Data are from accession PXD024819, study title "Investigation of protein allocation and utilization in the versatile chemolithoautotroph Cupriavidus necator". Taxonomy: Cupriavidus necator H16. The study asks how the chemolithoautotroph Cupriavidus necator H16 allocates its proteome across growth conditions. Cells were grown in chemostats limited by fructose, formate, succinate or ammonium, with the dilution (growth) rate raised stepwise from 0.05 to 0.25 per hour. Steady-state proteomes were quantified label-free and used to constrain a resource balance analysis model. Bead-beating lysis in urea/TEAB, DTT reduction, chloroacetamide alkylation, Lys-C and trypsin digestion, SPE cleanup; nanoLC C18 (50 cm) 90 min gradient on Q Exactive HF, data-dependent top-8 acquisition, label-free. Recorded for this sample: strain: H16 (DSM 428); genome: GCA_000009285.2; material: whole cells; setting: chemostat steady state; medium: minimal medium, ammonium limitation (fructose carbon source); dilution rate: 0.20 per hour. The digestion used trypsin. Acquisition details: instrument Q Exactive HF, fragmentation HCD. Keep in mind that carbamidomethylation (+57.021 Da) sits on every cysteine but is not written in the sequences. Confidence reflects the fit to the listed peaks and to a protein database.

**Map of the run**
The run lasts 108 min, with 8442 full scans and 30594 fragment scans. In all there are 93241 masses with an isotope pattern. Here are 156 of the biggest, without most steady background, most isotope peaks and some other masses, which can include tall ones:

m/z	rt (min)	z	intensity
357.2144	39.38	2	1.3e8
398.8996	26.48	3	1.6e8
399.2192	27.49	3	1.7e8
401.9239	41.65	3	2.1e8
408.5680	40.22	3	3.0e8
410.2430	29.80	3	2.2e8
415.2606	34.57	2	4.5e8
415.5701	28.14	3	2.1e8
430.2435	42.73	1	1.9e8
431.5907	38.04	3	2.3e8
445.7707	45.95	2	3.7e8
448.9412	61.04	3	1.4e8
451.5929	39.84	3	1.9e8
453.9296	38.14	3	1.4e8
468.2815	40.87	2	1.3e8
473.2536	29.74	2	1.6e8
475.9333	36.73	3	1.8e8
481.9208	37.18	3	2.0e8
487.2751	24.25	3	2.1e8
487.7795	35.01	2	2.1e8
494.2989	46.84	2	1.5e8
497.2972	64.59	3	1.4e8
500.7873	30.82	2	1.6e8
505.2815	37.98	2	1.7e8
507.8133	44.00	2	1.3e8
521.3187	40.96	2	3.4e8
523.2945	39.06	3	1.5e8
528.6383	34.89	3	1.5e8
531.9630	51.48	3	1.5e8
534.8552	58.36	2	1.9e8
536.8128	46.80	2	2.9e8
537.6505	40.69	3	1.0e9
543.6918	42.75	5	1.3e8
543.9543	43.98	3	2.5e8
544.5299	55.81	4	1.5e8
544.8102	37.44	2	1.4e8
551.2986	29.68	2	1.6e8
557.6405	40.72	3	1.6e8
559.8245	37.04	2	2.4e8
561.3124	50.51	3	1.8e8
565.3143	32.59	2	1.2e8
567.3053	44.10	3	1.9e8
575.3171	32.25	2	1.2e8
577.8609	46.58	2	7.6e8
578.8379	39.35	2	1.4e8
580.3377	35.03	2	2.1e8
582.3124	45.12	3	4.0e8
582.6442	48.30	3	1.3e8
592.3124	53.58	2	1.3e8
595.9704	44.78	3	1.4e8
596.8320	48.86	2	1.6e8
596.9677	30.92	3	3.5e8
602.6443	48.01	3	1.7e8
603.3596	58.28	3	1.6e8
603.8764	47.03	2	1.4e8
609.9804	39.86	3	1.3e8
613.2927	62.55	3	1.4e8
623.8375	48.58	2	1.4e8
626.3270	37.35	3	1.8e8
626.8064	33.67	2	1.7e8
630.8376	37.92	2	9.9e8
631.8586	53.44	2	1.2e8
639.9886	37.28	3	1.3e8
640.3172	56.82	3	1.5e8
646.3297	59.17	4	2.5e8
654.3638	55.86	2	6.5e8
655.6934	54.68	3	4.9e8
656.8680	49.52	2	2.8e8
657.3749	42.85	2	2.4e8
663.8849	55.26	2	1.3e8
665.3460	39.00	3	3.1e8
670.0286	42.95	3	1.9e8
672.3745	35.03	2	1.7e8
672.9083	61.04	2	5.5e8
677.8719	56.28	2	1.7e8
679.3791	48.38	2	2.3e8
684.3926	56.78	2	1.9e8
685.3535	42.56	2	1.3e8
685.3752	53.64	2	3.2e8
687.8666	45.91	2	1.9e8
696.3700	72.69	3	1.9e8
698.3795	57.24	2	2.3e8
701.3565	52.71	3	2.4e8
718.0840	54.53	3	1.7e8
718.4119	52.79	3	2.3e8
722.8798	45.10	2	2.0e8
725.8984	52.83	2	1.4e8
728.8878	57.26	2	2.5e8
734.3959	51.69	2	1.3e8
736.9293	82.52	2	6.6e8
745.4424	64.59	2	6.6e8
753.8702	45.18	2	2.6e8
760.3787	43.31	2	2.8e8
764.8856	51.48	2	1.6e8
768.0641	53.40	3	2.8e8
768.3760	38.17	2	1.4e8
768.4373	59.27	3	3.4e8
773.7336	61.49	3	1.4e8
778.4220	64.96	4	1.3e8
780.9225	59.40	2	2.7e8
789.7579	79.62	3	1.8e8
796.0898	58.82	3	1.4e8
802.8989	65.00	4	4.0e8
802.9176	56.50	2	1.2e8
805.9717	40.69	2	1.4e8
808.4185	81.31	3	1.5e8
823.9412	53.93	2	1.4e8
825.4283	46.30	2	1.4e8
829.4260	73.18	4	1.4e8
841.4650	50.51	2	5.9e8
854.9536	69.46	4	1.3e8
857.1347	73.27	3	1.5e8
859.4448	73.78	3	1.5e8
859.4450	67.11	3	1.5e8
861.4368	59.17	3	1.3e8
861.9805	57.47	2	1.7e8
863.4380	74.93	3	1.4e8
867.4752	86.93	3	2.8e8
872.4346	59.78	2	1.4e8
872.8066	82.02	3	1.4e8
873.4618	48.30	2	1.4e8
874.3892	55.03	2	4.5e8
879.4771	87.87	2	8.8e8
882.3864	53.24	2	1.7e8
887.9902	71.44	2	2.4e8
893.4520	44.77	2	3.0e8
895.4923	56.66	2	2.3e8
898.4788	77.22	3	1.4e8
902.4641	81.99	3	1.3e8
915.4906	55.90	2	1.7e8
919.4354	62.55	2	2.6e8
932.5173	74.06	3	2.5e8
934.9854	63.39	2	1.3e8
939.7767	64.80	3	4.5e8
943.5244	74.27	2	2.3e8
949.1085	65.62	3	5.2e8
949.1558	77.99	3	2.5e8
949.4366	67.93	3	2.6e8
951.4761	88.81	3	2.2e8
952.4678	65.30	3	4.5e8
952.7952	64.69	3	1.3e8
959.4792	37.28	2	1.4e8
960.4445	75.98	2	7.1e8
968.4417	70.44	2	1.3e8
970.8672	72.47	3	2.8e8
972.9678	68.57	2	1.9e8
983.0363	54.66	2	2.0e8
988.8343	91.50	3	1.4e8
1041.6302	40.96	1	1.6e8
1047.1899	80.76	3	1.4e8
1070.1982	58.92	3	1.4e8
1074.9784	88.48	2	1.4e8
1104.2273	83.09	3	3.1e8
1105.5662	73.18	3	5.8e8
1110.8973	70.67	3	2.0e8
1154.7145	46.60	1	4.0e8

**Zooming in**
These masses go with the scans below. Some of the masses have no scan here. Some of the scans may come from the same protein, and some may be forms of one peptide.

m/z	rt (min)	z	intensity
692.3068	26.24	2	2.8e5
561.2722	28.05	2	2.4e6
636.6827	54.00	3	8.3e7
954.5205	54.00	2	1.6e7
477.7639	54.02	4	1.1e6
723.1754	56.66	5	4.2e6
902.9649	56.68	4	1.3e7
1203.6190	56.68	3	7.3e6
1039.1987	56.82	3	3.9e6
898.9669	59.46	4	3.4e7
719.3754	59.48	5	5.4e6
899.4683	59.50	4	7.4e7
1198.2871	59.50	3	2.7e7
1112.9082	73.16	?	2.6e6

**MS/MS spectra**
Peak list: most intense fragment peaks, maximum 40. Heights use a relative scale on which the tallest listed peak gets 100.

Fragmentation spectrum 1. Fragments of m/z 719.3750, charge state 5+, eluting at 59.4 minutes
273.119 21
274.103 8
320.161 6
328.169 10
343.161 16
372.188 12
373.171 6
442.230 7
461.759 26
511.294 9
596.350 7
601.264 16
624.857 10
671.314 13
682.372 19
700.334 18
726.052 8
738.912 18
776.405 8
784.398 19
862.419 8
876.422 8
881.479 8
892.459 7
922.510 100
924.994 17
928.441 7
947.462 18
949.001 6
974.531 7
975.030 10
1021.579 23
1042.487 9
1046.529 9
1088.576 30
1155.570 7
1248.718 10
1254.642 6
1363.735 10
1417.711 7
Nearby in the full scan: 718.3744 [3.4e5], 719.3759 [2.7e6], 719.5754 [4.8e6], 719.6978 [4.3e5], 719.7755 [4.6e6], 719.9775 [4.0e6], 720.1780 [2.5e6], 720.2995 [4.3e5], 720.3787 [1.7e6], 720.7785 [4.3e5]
Peptide matches:
* AVAADGWLYVSGQVPMVSGEVIDGGIVPQTHQAIK, 0.90
Identified fragments:
273.119 21 int. SGQ
274.103 8 int. SGE
320.161 6 ?
328.169 10 int. VPM
343.161 16 int. IDGG
372.188 12 int. VSGQ
373.171 6 int. VSGE
442.230 7 ?
461.759 26 y8^2+
511.294 9 y9^2+
596.350 7 y5
601.264 16 int. PMVSGE
624.857 10 y12^2+
671.314 13 b7
682.372 19 y13^2+
700.334 18 ?
726.052 8 y21^3+
738.912 18 y14^2+
776.405 8 ?
784.398 19 b8
862.419 8 ?
876.422 8 ?
881.479 8 y17^2+
892.459 7 ?
922.510 100 y8
924.994 17 y18^2+
928.441 7 ?
947.462 18 b9
949.001 6 ?
974.531 7 y19^2+
975.030 10 y19^2+ iso1
1021.579 23 y9
1042.487 9 ?
1046.529 9 b10
1088.576 30 y21^2+
1155.570 7 ?
1248.718 10 ?
1254.642 6 ?
1363.735 10 y13
1417.711 7 b14

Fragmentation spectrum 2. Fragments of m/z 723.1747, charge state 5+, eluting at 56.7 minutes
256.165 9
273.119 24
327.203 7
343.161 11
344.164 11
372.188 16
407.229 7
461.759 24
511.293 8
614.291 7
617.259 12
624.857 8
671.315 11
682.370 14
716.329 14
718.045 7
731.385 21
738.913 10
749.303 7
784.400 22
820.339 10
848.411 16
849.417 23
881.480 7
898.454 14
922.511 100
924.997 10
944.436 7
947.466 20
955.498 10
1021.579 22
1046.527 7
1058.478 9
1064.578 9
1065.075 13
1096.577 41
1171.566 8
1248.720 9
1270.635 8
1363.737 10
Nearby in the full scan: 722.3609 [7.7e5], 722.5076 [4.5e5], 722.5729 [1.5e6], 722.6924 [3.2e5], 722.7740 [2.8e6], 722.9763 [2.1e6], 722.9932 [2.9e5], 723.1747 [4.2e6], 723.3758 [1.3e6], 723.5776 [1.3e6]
Peptide matches:
* AVAADGWLYVSGQVPM[+15.9949]VSGEVIDGGIVPQTHQAIK with an M+3 precursor, 0.90
Identified fragments:
256.165 9 ?
273.119 24 int. SGQ
327.203 7 int. GGIV
343.161 11 int. IDGG
344.164 11 int. VPM[+15.9949]
372.188 16 int. VSGQ
407.229 7 ?
461.759 24 y8^2+
511.293 8 y9^2+
614.291 7 ?
617.259 12 int. PM[+15.9949]VSGE
624.857 8 y12^2+
671.315 11 b7
682.370 14 y13^2+
716.329 14 ?
718.045 7 ?
731.385 21 y21^3+
738.913 10 y14^2+
749.303 7 ?
784.400 22 b8
820.339 10 ?
848.411 16 ?
849.417 23 ?
881.480 7 y17^2+
898.454 14 ?
922.511 100 y8
924.997 10 y18^2+
944.436 7 ?
947.466 20 b9
955.498 10 ?
1021.579 22 y9
1046.527 7 b10
1058.478 9 ?
1064.578 9 y21-CH4SO^2+
1065.075 13 y21-CH4SO^2+ iso1
1096.577 41 y21^2+
1171.566 8 ?
1248.720 9 ?
1270.635 8 ?
1363.737 10 y13

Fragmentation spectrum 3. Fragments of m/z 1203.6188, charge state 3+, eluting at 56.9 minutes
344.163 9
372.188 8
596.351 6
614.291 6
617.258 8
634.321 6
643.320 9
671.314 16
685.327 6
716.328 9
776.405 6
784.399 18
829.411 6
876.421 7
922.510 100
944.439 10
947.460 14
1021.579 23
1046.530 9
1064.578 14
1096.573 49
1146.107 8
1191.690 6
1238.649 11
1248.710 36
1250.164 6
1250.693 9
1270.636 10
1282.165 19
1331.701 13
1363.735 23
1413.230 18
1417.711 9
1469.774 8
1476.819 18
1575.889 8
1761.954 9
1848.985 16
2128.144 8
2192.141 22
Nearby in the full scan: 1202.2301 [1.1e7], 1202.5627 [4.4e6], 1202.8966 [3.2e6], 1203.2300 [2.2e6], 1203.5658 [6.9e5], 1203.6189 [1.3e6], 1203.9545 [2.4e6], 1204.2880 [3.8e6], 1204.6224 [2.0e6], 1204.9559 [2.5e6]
Relative to scan 1, the neutral mass is about 16.00 Da heavier. The peaks in common include that scan's b8, b9, b10, b14, y5, y8, y9 and y13. Shifted by that mass, divided by the ion's charge: scan 1's y21^2+ to 1096.573.
Peptide matches:
* AVAADGWLYVSGQVPM[+15.9949]VSGEVIDGGIVPQTHQAIK, 0.99
Identified fragments:
344.163 9 int. VPM[+15.9949]
372.188 8 int. VSGQ
596.351 6 y5
614.291 6 ?
617.258 8 int. PM[+15.9949]VSGE
634.321 6 ?
643.320 9 a7
671.314 16 b7
685.327 6 ?
716.328 9 ?
776.405 6 ?
784.399 18 b8
829.411 6 ?
876.421 7 ?
922.510 100 y8
944.439 10 ?
947.460 14 b9
1021.579 23 y9
1046.530 9 b10
1064.578 14 y21-CH4SO^2+
1096.573 49 y21^2+
1146.107 8 y22^2+
1191.690 6 y11
1238.649 11 y24^2+
1248.710 36 y12
1250.164 6 y25-CH4SO^2+
1250.693 9 ?
1270.636 10 ?
1282.165 19 y25^2+
1331.701 13 y26^2+
1363.735 23 y13
1413.230 18 y27^2+
1417.711 9 b14
1469.774 8 y28^2+
1476.819 18 y14
1575.889 8 y15
1761.954 9 y17
1848.985 16 y18
2128.144 8 y21-CH4SO
2192.141 22 y21

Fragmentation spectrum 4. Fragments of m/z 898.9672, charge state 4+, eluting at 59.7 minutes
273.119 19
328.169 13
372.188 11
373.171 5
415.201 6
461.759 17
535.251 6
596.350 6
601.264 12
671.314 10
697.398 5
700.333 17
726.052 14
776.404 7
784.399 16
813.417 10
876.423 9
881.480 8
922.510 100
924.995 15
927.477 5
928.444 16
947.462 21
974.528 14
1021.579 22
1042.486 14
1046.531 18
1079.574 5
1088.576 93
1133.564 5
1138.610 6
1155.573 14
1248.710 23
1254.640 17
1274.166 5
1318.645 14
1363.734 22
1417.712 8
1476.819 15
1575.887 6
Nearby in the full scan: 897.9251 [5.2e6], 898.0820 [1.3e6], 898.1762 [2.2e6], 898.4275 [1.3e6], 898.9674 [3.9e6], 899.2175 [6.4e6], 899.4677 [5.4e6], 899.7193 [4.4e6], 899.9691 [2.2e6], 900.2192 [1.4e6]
Same neutral mass as scan 1, at another charge and at about the same time. Shared peaks include that scan's y8^2+, y9, y13, y17^2+, y18^2+, y19^2+, y21^2+ and y21^3+.
Peptide matches:
* AVAADGWLYVSGQVPMVSGEVIDGGIVPQTHQAIK, 0.99
Identified fragments:
273.119 19 int. SGQ
328.169 13 int. VPM
372.188 11 int. VSGQ
373.171 5 int. VSGE
415.201 6 int. PMVS
461.759 17 y8^2+
535.251 6 ?
596.350 6 y5
601.264 12 int. PMVSGE
671.314 10 b7
697.398 5 y6
700.333 17 ?
726.052 14 y21^3+
776.404 7 ?
784.399 16 b8
813.417 10 ?
876.423 9 ?
881.480 8 y17^2+
922.510 100 y8
924.995 15 y18^2+
927.477 5 ?
928.444 16 ?
947.462 21 b9
974.528 14 y19^2+
1021.579 22 y9
1042.486 14 ?
1046.531 18 b10
1079.574 5 y21-H2O^2+
1088.576 93 y21^2+
1133.564 5 b11
1138.610 6 ?
1155.573 14 ?
1248.710 23 y12
1254.640 17 ?
1274.166 5 y25^2+
1318.645 14 b13
1363.734 22 y13
1417.712 8 b14
1476.819 15 y14
1575.887 6 y15

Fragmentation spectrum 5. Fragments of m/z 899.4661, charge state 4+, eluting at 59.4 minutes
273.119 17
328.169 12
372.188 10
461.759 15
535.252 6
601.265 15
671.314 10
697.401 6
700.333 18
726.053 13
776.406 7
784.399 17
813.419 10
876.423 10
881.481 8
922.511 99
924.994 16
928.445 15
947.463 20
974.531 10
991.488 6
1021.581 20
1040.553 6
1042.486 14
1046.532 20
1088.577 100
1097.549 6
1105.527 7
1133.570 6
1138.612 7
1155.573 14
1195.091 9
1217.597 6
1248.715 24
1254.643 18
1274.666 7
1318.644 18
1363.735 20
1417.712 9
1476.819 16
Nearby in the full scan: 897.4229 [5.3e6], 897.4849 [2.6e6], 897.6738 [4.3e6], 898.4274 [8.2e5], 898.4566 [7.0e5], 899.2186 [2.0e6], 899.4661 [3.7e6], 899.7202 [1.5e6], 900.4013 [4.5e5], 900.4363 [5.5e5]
Peptide matches:
* AVAADGWLYVSGQVPMVSGEVIDGGIVPQTHQAIK with an M+2 precursor, 0.90
Identified fragments:
273.119 17 int. SGQ
328.169 12 int. VPM
372.188 10 int. VSGQ
461.759 15 y8^2+
535.252 6 ?
601.265 15 int. PMVSGE
671.314 10 b7
697.401 6 y6
700.333 18 ?
726.053 13 y21^3+
776.406 7 ?
784.399 17 b8
813.419 10 ?
876.423 10 ?
881.481 8 y17^2+
922.511 99 y8
924.994 16 y18^2+
928.445 15 ?
947.463 20 b9
974.531 10 y19^2+
991.488 6 ?
1021.581 20 y9
1040.553 6 ?
1042.486 14 ?
1046.532 20 b10
1088.577 100 y21^2+
1097.549 6 ?
1105.527 7 ?
1133.570 6 b11
1138.612 7 ?
1155.573 14 ?
1195.091 9 ?
1217.597 6 ?
1248.715 24 y12
1254.643 18 ?
1274.666 7 ?
1318.644 18 b13
1363.735 20 y13
1417.712 9 b14
1476.819 16 y14

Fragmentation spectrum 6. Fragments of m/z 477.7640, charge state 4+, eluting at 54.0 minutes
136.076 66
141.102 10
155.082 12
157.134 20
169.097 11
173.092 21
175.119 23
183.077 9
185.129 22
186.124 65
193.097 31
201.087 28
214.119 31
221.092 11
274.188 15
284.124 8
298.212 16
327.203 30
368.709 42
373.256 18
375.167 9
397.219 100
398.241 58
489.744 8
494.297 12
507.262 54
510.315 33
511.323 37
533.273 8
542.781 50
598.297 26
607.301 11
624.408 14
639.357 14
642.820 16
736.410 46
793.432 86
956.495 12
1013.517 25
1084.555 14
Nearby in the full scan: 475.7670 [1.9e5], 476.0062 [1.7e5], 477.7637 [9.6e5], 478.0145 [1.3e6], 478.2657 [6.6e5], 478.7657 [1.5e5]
Peptide matches:
* NVLAILAEAGYGPEHVVR, 0.99
Identified fragments:
136.076 66 imm(Y)
141.102 10 ?
155.082 12 int. GP
157.134 20 int. LA-CO
169.097 11 ?
173.092 21 int. AE-CO
175.119 23 y1
183.077 9 int. AE-H2O
185.129 22 int. LA
186.124 65 a2
193.097 31 int. GY-CO
201.087 28 int. AE
214.119 31 b2
221.092 11 int. GY
274.188 15 y2
284.124 8 int. GPE
298.212 16 int. LAI
327.203 30 b3
368.709 42 y6^2+
373.256 18 y3
375.167 9 int. GYGP
397.219 100 y7^2+
398.241 58 b4
489.744 8 ?
494.297 12 b5-NH3
507.262 54 y9^2+
510.315 33 y4
511.323 37 b5
533.273 8 ?
542.781 50 y10^2+
598.297 26 y11-H2O^2+
607.301 11 y11^2+
624.408 14 b6
639.357 14 y5
642.820 16 y12^2+
736.410 46 y6
793.432 86 y7
956.495 12 y8
1013.517 25 y9
1084.555 14 y10

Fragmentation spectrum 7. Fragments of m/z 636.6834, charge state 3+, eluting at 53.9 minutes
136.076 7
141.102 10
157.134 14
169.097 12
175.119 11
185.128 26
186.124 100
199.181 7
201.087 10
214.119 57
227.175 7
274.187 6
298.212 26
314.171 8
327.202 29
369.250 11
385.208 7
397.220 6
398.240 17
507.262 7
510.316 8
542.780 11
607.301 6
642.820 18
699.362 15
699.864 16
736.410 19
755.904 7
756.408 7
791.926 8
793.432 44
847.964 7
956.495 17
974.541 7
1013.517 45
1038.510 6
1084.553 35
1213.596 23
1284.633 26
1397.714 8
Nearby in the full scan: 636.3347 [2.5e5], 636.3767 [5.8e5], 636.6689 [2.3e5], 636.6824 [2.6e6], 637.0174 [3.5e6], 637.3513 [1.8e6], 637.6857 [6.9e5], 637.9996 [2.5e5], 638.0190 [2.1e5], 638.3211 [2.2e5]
The same neutral mass as scan 6, at another charge and at about the same time. Recurring here: that scan's y7^2+, y8, y9, y9^2+, y10, y10^2+, y11^2+ and y12^2+.
Peptide matches:
* NVLAILAEAGYGPEHVVR, 0.99
Identified fragments:
136.076 7 imm(Y)
141.102 10 ?
157.134 14 int. LA-CO
169.097 12 ?
175.119 11 y1
185.128 26 int. LA
186.124 100 a2
199.181 7 int. IL-CO
201.087 10 int. AE
214.119 57 b2
227.175 7 int. IL
274.187 6 y2
298.212 26 int. LAI
314.171 8 int. LAE
327.202 29 b3
369.250 11 int. AILA
385.208 7 int. LAEA
397.220 6 y7^2+
398.240 17 b4
507.262 7 y9^2+
510.316 8 y4
542.780 11 y10^2+
607.301 6 y11^2+
642.820 18 y12^2+
699.362 15 y13^2+
699.864 16 y13^2+ iso1
736.410 19 y6
755.904 7 y14^2+
756.408 7 y14^2+ iso1
791.926 8 ?
793.432 44 y7
847.964 7 y16^2+
956.495 17 y8
974.541 7 ?
1013.517 45 y9
1038.510 6 ?
1084.553 35 y10
1213.596 23 y11
1284.633 26 y12
1397.714 8 y13

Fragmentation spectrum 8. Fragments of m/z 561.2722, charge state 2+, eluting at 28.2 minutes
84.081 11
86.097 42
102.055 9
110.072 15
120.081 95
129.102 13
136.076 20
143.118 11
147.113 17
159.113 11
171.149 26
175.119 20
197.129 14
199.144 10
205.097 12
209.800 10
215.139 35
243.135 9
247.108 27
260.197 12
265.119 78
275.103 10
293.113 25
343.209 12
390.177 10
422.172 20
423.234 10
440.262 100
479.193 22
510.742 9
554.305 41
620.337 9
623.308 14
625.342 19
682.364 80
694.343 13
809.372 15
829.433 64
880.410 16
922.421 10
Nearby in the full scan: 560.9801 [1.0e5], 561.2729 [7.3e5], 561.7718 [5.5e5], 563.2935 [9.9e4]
Peptide matches:
* EYFGANPPAR, 0.99
Identified fragments:
84.081 11 ?
86.097 42 ?
102.055 9 a1
110.072 15 ?
120.081 95 imm(F)
129.102 13 ?
136.076 20 imm(Y)
143.118 11 ?
147.113 17 ?
159.113 11 ?
171.149 26 ?
175.119 20 y1
197.129 14 ?
199.144 10 ?
205.097 12 int. FG
209.800 10 ?
215.139 35 ?
243.135 9 ?
247.108 27 ?
260.197 12 ?
265.119 78 a2
275.103 10 b2-H2O
293.113 25 b2
343.209 12 y3
390.177 10 int. FGAN
422.172 20 b3-H2O
423.234 10 y4-NH3
440.262 100 y4
479.193 22 b4-H2O
510.742 9 ?
554.305 41 y5
620.337 9 ?
623.308 14 ?
625.342 19 y6
682.364 80 y7
694.343 13 ?
809.372 15 ?
829.433 64 y8
880.410 16 ?
922.421 10 ?

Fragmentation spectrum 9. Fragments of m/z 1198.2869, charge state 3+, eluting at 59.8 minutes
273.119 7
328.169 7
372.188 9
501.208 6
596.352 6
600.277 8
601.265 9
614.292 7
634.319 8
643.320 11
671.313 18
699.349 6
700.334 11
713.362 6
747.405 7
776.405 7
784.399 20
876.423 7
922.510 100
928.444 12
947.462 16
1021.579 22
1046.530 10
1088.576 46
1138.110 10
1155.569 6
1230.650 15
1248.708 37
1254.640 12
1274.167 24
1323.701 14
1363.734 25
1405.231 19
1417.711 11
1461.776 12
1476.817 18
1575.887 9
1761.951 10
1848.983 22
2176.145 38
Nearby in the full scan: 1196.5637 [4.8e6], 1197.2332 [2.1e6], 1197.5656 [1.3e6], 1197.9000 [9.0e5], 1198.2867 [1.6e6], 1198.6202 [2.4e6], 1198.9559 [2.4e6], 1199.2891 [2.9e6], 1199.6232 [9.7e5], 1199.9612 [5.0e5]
The same neutral mass as scan 1, at another charge and at about the same time. The peaks in common include that scan's b9, b10, b14, y5, y8, y9, y13 and y21^2+.
Peptide matches:
* AVAADGWLYVSGQVPMVSGEVIDGGIVPQTHQAIK, 0.90
Identified fragments:
273.119 7 int. SGQ
328.169 7 int. VPM
372.188 9 int. VSGQ
501.208 6 ?
596.352 6 y5
600.277 8 ?
601.265 9 int. PMVSGE
614.292 7 ?
634.319 8 ?
643.320 11 a7
671.313 18 b7
699.349 6 ?
700.334 11 ?
713.362 6 ?
747.405 7 ?
776.405 7 ?
784.399 20 b8
876.423 7 ?
922.510 100 y8
928.444 12 ?
947.462 16 b9
1021.579 22 y9
1046.530 10 b10
1088.576 46 y21^2+
1138.110 10 y22^2+
1155.569 6 ?
1230.650 15 y24^2+
1248.708 37 y12
1254.640 12 ?
1274.167 24 y25^2+
1323.701 14 y26^2+
1363.734 25 y13
1405.231 19 y27^2+
1417.711 11 b14
1461.776 12 y28^2+
1476.817 18 y14
1575.887 9 y15
1761.951 10 y17
1848.983 22 y18
2176.145 38 y21

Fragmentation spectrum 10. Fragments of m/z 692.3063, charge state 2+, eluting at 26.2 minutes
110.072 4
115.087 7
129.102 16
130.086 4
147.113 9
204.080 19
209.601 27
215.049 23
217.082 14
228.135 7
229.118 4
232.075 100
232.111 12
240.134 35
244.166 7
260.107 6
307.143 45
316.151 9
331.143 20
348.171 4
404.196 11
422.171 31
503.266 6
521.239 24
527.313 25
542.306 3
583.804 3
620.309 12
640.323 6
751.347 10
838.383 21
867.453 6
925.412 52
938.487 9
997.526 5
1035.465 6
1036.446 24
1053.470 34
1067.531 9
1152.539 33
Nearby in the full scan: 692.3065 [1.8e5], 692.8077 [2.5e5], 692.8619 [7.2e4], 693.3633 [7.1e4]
Peptide matches:
* ACVQSSMVVDCK, 0.99
Identified fragments:
110.072 4 ?
115.087 7 ?
129.102 16 y1-H2O
130.086 4 y1-NH3
147.113 9 y1
204.080 19 a2
209.601 27 ?
215.049 23 ?
217.082 14 ?
228.135 7 int. VQ
229.118 4 ?
232.075 100 b2
232.111 12 int. CV-CO
240.134 35 ?
244.166 7 ?
260.107 6 int. CV
307.143 45 y2
316.151 9 ?
331.143 20 b3
348.171 4 ?
404.196 11 ?
422.171 31 y3
503.266 6 ?
521.239 24 y4
527.313 25 ?
542.306 3 ?
583.804 3 ?
620.309 12 y5
640.323 6 ?
751.347 10 y6
838.383 21 y7
867.453 6 ?
925.412 52 y8
938.487 9 ?
997.526 5 ?
1035.465 6 y9-H2O
1036.446 24 y9-NH3
1053.470 34 y9
1067.531 9 ?
1152.539 33 y10

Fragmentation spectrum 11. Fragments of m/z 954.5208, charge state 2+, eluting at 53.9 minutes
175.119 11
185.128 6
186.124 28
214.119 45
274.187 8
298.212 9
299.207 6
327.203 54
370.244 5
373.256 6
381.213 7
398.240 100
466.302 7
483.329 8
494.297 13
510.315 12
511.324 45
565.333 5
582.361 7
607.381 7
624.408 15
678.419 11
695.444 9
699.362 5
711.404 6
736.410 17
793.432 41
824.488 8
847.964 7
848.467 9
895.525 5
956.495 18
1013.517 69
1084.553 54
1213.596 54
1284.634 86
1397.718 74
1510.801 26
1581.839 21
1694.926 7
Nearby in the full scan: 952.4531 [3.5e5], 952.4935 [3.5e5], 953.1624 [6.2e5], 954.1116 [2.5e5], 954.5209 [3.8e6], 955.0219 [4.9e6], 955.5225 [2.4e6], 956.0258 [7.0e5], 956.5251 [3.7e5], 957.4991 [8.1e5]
The same neutral mass as scan 6, in a different charge state and at about the same time. The peaks in common include that scan's y2, y3, y4, y6, y7, y8, y9 and y10.
Peptide matches:
* NVLAILAEAGYGPEHVVR, 0.99
Identified fragments:
175.119 11 y1
185.128 6 int. LA
186.124 28 a2
214.119 45 b2
274.187 8 y2
298.212 9 int. LAI
299.207 6 a3
327.203 54 b3
370.244 5 a4
373.256 6 y3
381.213 7 b4-NH3
398.240 100 b4
466.302 7 ?
483.329 8 a5
494.297 13 b5-NH3
510.315 12 y4
511.324 45 b5
565.333 5 ?
582.361 7 ?
607.381 7 b6-NH3
624.408 15 b6
678.419 11 b7-NH3
695.444 9 b7
699.362 5 y13^2+
711.404 6 ?
736.410 17 y6
793.432 41 y7
824.488 8 b8
847.964 7 y16^2+
848.467 9 y16^2+ iso1
895.525 5 b9
956.495 18 y8
1013.517 69 y9
1084.553 54 y10
1213.596 54 y11
1284.634 86 y12
1397.718 74 y13
1510.801 26 y14
1581.839 21 y15
1694.926 7 y16

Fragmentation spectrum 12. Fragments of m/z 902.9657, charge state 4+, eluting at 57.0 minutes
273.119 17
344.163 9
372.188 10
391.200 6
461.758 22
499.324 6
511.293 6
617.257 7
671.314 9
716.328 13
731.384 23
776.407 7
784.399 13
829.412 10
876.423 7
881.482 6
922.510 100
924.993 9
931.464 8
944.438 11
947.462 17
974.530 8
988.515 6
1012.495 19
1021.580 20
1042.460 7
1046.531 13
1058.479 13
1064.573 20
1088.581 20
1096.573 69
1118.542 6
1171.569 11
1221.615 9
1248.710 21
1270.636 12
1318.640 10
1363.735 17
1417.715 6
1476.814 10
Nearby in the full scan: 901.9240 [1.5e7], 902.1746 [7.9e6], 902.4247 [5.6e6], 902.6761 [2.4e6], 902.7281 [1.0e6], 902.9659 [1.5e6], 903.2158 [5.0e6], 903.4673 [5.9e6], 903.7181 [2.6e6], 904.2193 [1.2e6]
Same neutral mass as scan 3, in a different charge state and at about the same time. The peaks in common include scan 3's b10, b14, y8, y9, y12, y13, y14 and y21^2+.
Peptide matches:
* AVAADGWLYVSGQVPM[+15.9949]VSGEVIDGGIVPQTHQAIK, 0.90
Identified fragments:
273.119 17 int. SGQ
344.163 9 int. VPM[+15.9949]
372.188 10 int. VSGQ
391.200 6 ?
461.758 22 y8^2+
499.324 6 ?
511.293 6 y9^2+
617.257 7 int. PM[+15.9949]VSGE
671.314 9 b7
716.328 13 ?
731.384 23 y21^3+
776.407 7 ?
784.399 13 b8
829.412 10 ?
876.423 7 ?
881.482 6 y17^2+
922.510 100 y8
924.993 9 y18^2+
931.464 8 ?
944.438 11 ?
947.462 17 b9
974.530 8 y19^2+
988.515 6 ?
1012.495 19 ?
1021.580 20 y9
1042.460 7 ?
1046.531 13 b10
1058.479 13 ?
1064.573 20 y21-CH4SO^2+
1088.581 20 ?
1096.573 69 y21^2+
1118.542 6 ?
1171.569 11 ?
1221.615 9 ?
1248.710 21 y12
1270.636 12 ?
1318.640 10 b13
1363.735 17 y13
1417.715 6 b14
1476.814 10 y14

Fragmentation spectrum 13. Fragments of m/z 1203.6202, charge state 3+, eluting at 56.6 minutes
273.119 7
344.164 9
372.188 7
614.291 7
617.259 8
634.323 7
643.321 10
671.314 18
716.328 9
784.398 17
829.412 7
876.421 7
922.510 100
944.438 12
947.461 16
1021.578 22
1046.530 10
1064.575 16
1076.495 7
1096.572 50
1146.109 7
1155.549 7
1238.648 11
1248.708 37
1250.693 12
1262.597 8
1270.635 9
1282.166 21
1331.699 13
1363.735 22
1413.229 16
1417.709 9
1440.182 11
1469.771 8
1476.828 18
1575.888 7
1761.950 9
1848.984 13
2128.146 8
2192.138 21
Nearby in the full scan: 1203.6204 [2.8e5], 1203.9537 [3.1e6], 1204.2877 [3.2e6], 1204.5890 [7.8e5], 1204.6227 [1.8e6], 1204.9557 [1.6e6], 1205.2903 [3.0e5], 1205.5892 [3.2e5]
The same precursor as scan 3 and at about the same time. Recurring here: that scan's y21, y21^2+, y22^2+, y24^2+, y25^2+, y26^2+, y27^2+ and y28^2+.
Peptide matches:
* AVAADGWLYVSGQVPM[+15.9949]VSGEVIDGGIVPQTHQAIK, 0.90
Identified fragments:
273.119 7 int. SGQ
344.164 9 int. VPM[+15.9949]
372.188 7 int. VSGQ
614.291 7 ?
617.259 8 int. PM[+15.9949]VSGE
634.323 7 ?
643.321 10 a7
671.314 18 b7
716.328 9 ?
784.398 17 b8
829.412 7 ?
876.421 7 ?
922.510 100 y8
944.438 12 ?
947.461 16 b9
1021.578 22 y9
1046.530 10 b10
1064.575 16 y21-CH4SO^2+
1076.495 7 ?
1096.572 50 y21^2+
1146.109 7 y22^2+
1155.549 7 ?
1238.648 11 y24^2+
1248.708 37 y12
1250.693 12 ?
1262.597 8 ?
1270.635 9 ?
1282.166 21 y25^2+
1331.699 13 y26^2+
1363.735 22 y13
1413.229 16 y27^2+
1417.709 9 b14
1440.182 11 ?
1469.771 8 y28^2+
1476.828 18 y14
1575.888 7 y15
1761.950 9 y17
1848.984 13 y18
2128.146 8 y21-CH4SO
2192.138 21 y21

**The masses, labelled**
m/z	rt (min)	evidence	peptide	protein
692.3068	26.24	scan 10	ACVQSSMVVDCK	Endoribonuclease (Q0K1X6)
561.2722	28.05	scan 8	EYFGANPPAR	Endoribonuclease (Q0K1X6)
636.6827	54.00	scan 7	NVLAILAEAGYGPEHVVR	Endoribonuclease (Q0K1X6)
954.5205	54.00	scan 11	NVLAILAEAGYGPEHVVR	Endoribonuclease (Q0K1X6)
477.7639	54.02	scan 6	NVLAILAEAGYGPEHVVR	Endoribonuclease (Q0K1X6)
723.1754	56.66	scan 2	AVAADGWLYVSGQVPM[+15.9949]VSGEVIDGGIVPQTHQAIK with an M+3 precursor	Endoribonuclease (Q0K1X6)
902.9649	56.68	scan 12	AVAADGWLYVSGQVPM[+15.9949]VSGEVIDGGIVPQTHQAIK	Endoribonuclease (Q0K1X6)
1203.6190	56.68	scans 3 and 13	AVAADGWLYVSGQVPM[+15.9949]VSGEVIDGGIVPQTHQAIK	Endoribonuclease (Q0K1X6)
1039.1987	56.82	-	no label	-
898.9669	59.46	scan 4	AVAADGWLYVSGQVPMVSGEVIDGGIVPQTHQAIK	Endoribonuclease (Q0K1X6)
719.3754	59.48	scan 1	AVAADGWLYVSGQVPMVSGEVIDGGIVPQTHQAIK	Endoribonuclease (Q0K1X6)
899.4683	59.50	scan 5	AVAADGWLYVSGQVPMVSGEVIDGGIVPQTHQAIK with an M+2 precursor	Endoribonuclease (Q0K1X6)
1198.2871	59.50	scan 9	AVAADGWLYVSGQVPMVSGEVIDGGIVPQTHQAIK	Endoribonuclease (Q0K1X6)
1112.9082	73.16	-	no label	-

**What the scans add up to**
- Scans 1, 2, 3, 4, 5, 6, 7, 8, 9, 10, 11, 12 and 13: 4 peptides of Endoribonuclease (H16_B1208, Q0K1X6). These scans cover residues 24-76 and 96-117 of its 130 residues.